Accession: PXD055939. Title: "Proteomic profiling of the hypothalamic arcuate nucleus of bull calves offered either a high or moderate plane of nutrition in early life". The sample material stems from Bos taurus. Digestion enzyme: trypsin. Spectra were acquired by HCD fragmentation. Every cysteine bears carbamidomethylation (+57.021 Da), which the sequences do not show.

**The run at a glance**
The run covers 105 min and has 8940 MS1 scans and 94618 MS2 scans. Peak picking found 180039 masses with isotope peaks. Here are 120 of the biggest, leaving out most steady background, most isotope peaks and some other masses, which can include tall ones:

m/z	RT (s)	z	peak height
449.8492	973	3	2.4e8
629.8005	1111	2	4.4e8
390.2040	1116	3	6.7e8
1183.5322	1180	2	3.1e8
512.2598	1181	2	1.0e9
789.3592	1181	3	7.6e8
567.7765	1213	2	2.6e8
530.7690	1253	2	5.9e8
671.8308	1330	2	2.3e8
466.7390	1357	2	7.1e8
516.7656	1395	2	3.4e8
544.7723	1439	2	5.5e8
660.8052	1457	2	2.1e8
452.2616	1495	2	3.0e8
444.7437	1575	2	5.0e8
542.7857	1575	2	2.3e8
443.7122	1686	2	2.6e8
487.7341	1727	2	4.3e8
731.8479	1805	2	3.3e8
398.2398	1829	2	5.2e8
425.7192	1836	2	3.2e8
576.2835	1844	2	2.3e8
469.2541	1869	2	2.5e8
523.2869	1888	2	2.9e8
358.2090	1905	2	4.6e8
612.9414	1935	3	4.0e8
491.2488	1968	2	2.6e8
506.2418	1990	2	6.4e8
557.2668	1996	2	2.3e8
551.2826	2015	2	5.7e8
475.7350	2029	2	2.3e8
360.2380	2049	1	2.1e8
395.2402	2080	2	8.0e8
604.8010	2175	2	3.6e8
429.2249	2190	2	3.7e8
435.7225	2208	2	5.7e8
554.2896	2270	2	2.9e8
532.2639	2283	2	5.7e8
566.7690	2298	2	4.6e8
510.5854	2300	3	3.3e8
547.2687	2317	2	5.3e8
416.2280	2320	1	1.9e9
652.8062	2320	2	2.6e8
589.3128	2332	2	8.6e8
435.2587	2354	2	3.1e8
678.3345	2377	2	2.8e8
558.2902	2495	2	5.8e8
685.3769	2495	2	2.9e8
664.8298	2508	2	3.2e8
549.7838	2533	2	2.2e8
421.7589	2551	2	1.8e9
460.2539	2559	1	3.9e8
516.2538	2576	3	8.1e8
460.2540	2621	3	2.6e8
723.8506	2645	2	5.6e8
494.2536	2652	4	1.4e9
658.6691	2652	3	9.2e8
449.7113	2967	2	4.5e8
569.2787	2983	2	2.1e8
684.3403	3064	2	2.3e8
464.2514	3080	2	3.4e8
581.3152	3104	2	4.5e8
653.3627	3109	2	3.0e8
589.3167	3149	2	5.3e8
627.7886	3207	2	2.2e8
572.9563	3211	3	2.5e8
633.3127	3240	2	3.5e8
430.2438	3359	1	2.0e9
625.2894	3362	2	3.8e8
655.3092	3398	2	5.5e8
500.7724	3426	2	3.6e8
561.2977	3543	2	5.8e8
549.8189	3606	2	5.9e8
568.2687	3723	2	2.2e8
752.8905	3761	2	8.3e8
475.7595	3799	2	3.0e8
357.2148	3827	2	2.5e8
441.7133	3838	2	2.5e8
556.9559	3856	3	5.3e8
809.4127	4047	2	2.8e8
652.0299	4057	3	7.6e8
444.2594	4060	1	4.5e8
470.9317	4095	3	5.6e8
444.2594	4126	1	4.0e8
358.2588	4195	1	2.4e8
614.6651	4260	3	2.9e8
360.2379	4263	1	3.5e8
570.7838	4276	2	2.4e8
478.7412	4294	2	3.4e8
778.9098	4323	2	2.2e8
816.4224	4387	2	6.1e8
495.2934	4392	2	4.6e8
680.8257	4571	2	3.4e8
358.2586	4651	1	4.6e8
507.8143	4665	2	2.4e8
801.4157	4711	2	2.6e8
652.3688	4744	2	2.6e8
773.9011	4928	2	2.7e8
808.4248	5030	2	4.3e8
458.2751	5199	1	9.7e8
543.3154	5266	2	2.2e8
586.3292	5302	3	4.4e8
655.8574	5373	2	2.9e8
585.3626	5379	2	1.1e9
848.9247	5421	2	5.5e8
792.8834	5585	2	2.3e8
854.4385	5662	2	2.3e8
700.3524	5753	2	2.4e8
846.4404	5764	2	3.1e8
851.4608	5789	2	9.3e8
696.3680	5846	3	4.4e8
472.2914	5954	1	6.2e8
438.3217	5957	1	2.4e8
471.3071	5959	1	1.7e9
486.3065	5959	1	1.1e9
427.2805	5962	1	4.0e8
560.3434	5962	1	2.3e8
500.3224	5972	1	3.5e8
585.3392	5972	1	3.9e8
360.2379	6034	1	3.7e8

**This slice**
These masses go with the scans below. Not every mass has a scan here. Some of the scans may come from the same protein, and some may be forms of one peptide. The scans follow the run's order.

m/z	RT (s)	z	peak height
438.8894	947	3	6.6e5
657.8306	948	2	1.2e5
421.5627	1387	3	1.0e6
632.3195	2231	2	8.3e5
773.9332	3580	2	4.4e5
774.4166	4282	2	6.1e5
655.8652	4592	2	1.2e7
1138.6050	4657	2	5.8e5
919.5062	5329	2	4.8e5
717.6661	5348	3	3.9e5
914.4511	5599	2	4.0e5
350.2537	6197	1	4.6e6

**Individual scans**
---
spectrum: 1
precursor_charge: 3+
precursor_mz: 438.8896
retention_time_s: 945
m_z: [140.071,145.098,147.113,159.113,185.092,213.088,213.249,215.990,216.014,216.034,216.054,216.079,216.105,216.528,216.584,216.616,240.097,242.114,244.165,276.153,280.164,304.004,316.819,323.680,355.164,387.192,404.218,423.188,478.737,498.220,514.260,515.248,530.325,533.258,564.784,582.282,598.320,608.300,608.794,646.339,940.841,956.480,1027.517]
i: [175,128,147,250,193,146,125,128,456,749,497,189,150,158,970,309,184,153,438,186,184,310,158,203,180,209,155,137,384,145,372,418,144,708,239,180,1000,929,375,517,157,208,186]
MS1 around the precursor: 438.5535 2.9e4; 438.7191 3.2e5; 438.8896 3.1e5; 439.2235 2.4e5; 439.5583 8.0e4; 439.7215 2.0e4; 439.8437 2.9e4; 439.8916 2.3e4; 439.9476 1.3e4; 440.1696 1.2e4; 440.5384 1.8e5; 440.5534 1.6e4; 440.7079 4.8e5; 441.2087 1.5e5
Best candidate: VSTADDKPEQPK
How sure: 0.99
Also possible: none
Peaks accounted for: y5 = 598.32, y11++ = 608.30, y2 = 244.17, y8++ = 478.74, y9++ = 514.26, a2 = 159.11, y10++ = 564.78, y8 = 956.48, y9 = 1027.52, internal PEQ = 355.16, y1 = 147.11

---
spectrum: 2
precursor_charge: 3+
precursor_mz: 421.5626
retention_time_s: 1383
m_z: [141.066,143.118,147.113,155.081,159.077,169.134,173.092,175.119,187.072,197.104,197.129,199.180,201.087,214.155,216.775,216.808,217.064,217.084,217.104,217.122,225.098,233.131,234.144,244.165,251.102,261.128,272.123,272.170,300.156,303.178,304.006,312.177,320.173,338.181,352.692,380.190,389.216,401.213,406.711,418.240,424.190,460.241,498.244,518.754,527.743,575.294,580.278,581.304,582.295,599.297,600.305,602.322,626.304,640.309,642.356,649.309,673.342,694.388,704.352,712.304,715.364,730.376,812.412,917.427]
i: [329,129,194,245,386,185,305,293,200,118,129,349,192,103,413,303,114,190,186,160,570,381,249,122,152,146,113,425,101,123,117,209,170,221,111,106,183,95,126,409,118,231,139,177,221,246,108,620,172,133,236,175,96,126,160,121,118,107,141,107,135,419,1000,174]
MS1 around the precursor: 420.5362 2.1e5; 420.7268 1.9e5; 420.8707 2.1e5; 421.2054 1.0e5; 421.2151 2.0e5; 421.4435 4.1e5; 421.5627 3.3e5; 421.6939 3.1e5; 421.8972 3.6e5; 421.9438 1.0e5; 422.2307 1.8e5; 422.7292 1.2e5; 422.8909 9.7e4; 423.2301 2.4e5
Best candidate: IISHPGPTPESK
How sure: 0.99
Also possible: none
Peaks accounted for: y8 = 812.41, a2 = 199.18, y3-H2O++ = 173.09, y2 = 234.14, y11++ = 575.29, y4 = 460.24, internal ISH = 338.18, y1 = 147.11, y10++ = 518.75, internal ISH-H2O = 320.17, y2-NH3 = 217.12, y7 = 715.36, y8++ = 406.71, b6++ = 303.18

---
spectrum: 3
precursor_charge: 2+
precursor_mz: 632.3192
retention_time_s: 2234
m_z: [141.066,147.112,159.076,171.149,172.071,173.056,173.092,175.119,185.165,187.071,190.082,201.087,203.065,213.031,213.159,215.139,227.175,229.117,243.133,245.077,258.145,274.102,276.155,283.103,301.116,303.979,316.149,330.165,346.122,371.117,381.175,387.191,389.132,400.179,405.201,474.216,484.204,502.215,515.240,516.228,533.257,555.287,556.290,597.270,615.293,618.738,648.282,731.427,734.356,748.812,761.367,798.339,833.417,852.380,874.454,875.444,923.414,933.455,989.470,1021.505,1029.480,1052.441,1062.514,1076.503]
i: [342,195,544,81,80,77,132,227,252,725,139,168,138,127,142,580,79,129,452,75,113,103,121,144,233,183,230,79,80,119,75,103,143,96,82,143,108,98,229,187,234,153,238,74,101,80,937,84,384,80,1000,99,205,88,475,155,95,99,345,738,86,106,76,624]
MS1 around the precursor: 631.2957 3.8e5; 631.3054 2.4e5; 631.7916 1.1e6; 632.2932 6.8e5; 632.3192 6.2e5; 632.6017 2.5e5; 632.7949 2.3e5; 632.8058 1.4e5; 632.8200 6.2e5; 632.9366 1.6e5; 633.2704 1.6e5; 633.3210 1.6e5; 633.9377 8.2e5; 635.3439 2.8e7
Best candidate: LESTVSEEELK
How sure: 0.85
Also possible: LESTVSEELEK (0.10)
The peaks leave doubt about the order of one residue pair.
Fragments explained for the leading candidate: y9 = 1021.51, a2 = 215.14, b2 = 243.13, y6 = 734.36, y7 = 833.42, y1 = 147.11, b3 = 330.17
Probable second peptide in the scan: GESDLLDQEEK (2+), giving b2 = 187.07, b3 = 274.10, y2 = 276.16, b4 = 389.13, b5 = 502.22, y4 = 533.26, b6 = 615.29, y5 = 648.28, y6 = 761.37, y7 = 874.45, y8 = 989.47, y9 = 1076.50

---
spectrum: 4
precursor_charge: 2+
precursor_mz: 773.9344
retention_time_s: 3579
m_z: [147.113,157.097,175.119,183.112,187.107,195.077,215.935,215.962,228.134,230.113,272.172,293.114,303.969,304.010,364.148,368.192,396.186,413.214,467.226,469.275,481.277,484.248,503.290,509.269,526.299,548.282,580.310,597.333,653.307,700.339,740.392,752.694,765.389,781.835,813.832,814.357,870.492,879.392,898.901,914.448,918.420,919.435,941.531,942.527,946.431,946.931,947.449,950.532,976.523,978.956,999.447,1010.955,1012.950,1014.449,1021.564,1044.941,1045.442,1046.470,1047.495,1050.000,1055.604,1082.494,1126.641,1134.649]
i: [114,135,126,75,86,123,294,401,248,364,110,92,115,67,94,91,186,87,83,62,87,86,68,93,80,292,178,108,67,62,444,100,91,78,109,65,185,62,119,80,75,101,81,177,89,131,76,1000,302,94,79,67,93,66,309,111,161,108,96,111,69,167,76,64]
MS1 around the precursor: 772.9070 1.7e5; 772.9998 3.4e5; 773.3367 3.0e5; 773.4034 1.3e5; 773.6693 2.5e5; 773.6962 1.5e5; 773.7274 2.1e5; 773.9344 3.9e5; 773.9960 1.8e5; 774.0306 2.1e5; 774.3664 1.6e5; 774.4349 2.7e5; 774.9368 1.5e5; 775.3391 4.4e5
Best candidate: ALGGNLAPIPSSPQPK
How sure: 0.90
Also possible: none
Peaks accounted for: y9 = 950.53, y7 = 740.39, y10 = 1021.56, internal LGG = 228.13, b5-NH3 = 396.19, b7-NH3 = 580.31, y1 = 147.11, b7 = 597.33, b6-NH3 = 509.27, b5 = 413.21, b6 = 526.30, y11 = 1134.65, y4 = 469.28

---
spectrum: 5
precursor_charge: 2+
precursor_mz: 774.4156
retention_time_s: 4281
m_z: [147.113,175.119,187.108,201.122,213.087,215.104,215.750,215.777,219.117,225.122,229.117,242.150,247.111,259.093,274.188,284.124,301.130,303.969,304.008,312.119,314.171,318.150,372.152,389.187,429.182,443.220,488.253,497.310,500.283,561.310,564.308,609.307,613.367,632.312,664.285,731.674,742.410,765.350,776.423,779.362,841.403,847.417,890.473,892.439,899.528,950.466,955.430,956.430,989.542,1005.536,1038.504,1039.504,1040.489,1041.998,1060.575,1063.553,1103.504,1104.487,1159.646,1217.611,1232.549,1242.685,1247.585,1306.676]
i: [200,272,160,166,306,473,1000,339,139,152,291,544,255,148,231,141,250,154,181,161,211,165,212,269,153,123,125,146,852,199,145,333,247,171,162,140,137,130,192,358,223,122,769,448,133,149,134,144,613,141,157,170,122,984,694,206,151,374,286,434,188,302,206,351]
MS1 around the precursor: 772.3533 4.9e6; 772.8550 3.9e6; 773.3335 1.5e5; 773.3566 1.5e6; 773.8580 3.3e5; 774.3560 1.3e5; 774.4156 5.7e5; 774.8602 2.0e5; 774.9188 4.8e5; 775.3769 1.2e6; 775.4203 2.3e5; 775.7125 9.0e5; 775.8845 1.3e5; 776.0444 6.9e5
Best candidate: IQM(ox)VAVNYIPEVR
How sure: 0.99
Also possible: none
Peaks accounted for: y4 = 500.28, y7 = 890.47, y9 = 1060.58, y8 = 989.54, b2 = 242.15, y11 = 1306.68, y11-CH4SO = 1242.69, y10 = 1159.65, y1 = 175.12, b3 = 389.19, y5 = 613.37, y2 = 274.19, y6 = 776.42, internal M(ox)VA = 318.15, b2-NH3 = 225.12, b4 = 488.25

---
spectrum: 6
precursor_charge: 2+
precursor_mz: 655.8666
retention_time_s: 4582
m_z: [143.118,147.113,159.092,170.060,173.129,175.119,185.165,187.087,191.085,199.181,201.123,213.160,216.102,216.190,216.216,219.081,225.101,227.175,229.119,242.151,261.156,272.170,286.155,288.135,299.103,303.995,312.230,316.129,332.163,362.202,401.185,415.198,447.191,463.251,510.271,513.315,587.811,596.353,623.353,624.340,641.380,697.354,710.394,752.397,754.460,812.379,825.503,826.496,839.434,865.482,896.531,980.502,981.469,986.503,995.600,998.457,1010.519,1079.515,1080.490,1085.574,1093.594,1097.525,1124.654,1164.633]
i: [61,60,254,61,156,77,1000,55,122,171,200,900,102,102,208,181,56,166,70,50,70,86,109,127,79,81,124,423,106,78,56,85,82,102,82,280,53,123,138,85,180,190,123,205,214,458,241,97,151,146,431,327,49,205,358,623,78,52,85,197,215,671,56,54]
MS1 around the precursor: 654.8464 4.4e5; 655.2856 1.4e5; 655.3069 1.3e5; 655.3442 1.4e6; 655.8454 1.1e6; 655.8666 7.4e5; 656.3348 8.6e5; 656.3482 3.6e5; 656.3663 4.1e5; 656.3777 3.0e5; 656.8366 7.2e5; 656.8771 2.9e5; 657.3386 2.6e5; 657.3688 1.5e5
Best candidate: WEVAALQPQLR
How sure: 0.99
Also possible: none
Peaks accounted for: y8 = 896.53, b2 = 316.13, y9 = 995.60, y4 = 513.32, immonium W = 159.09, y7 = 825.50, y6 = 754.46, y5 = 641.38, a2 = 288.14, y5-NH3 = 624.34, b3 = 415.20, y1 = 175.12, y10 = 1124.65, internal VAA = 242.15
Probable second peptide in the scan: M(ox)ALDIEIATYR (2+), giving b2 = 219.08, b3 = 332.16, b4 = 447.19, y4 = 510.27, y5 = 623.35, y6 = 752.40, y7 = 865.48, y8 = 980.50, y9 = 1093.59, y10 = 1164.63

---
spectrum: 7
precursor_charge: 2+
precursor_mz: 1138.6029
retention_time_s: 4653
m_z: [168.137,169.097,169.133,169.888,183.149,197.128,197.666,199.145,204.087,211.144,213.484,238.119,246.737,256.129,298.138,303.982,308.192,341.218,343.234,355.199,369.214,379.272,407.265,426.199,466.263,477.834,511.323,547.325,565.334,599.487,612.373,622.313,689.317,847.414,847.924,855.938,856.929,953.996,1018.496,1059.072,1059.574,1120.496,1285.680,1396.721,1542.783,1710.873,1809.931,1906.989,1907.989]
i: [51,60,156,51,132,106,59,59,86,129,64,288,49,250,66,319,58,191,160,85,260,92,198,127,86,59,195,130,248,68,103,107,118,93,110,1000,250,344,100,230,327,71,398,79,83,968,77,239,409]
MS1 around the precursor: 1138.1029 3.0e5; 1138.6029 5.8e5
Best candidate: ASPLPVPAEQPFQETATPAPVK via the M+1 peak
How sure: 0.90
Also possible: none
Peaks accounted for: y16++ = 855.94, y16 = 1710.87, y18 isotope = 1907.99, y12 = 1285.68, y18++ = 954.00, y20++ isotope = 1059.57, b3-H2O = 238.12, b4 = 369.21, b3 = 256.13, b6 = 565.33, y18 = 1906.99, y20++ = 1059.07, internal PLPV = 407.27, y5 = 511.32, a4 = 341.22, y3 = 343.23, internal PV-CO = 169.13, internal PL-CO = 183.15, b6-H2O = 547.33, internal PL = 211.14, internal PAEQ = 426.20, internal PV = 197.13, y6 = 612.37, b5 = 466.26, y14 = 1542.78, y13-NH3 = 1396.72, y17 = 1809.93, internal PAE = 298.14, internal PA = 169.10

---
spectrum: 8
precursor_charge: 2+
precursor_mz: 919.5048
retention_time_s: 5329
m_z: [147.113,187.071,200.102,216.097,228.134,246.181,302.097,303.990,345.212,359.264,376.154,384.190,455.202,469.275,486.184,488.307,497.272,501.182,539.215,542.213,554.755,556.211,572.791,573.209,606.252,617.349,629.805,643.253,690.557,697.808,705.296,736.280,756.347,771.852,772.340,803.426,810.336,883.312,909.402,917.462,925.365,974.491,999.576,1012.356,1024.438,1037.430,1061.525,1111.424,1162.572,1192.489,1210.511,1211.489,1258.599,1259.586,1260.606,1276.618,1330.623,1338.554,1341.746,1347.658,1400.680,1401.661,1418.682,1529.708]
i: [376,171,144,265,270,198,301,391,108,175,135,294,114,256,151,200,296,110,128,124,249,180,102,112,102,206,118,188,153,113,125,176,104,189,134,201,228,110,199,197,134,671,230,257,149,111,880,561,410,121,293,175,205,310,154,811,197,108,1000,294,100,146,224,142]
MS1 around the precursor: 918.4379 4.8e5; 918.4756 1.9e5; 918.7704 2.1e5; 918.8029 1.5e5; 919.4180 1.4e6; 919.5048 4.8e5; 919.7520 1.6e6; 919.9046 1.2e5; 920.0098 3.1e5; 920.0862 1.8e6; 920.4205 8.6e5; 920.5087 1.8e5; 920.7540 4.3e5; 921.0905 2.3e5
Best candidate: unassigned

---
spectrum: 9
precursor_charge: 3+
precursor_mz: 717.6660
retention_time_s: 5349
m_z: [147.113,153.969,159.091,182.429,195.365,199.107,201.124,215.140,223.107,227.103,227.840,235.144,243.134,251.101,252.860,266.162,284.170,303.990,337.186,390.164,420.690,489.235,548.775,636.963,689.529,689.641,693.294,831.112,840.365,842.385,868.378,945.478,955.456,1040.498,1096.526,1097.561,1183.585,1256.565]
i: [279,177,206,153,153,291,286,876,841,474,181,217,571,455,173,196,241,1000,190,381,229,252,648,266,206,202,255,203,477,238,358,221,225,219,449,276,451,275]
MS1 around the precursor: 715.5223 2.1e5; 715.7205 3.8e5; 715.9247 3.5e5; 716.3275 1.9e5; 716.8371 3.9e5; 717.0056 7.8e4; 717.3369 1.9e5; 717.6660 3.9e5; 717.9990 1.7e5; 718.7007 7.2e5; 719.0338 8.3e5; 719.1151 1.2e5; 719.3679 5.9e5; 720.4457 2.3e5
Best candidate: LEPEYVYTDSLFYMDHK via the M+1 peak
How sure: 0.90
Also possible: none
Peaks accounted for: a2 = 215.14, b2 = 243.13, y6 = 840.37, internal PEY = 390.16, y1 = 147.11, y10 = 1256.57, y5 = 693.29, internal PEYV = 489.24, y2 = 284.17, y6++ = 420.69, y8 = 1040.50, y2-H2O = 266.16

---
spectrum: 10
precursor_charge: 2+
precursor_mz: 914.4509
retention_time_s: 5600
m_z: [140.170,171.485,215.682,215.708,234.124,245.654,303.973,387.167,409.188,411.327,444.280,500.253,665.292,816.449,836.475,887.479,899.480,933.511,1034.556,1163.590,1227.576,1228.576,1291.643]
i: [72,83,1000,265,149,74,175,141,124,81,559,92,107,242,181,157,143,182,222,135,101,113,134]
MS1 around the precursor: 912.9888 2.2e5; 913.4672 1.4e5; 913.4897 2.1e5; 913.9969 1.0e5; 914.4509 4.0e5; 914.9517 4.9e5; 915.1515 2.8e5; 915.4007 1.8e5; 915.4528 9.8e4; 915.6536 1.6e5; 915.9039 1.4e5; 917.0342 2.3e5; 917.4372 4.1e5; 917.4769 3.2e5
Best candidate: NFFQQEFAGSDIPSLK
How sure: 0.90
Also possible: none
Peaks accounted for: y4 = 444.28, y8 = 816.45, y10 = 1034.56, y9 = 887.48, a2 = 234.12, y11 = 1163.59, y12 = 1291.64, b3 = 409.19, b5 = 665.29

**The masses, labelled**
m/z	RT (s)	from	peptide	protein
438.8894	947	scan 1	VSTADDKPEQPK	PCLO
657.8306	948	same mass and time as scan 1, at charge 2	VSTADDKPEQPK	PCLO
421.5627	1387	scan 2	IISHPGPTPESK	PCLO
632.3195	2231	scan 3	LESTVSEEELK	PCLO
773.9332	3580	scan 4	ALGGNLAPIPSSPQPK	PCLO
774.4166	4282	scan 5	IQM(ox)VAVNYIPEVR	DCTN4
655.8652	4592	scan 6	WEVAALQPQLR	UQCRC2
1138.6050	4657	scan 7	ASPLPVPAEQPFQETATPAPVK via the M+1 peak	PCLO
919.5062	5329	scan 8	unknown	-
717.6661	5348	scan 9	LEPEYVYTDSLFYMDHK via the M+1 peak	FPGT
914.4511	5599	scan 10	NFFQQEFAGSDIPSLK	FPGT
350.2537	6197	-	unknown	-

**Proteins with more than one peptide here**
- Scans 1, 2, 3, 4 and 7: 5 peptides of Protein piccolo (PCLO, F1N415). These scans cover residues 650-665, 751-762, 834-845, 1136-1157 and 1461-1471 of its 5146 residues.
- Scans 9 and 10: 2 peptides of Fucose-1-phosphate guanylyltransferase (FPGT, E1B9U5). These scans cover residues 247-279 of its 600 residues.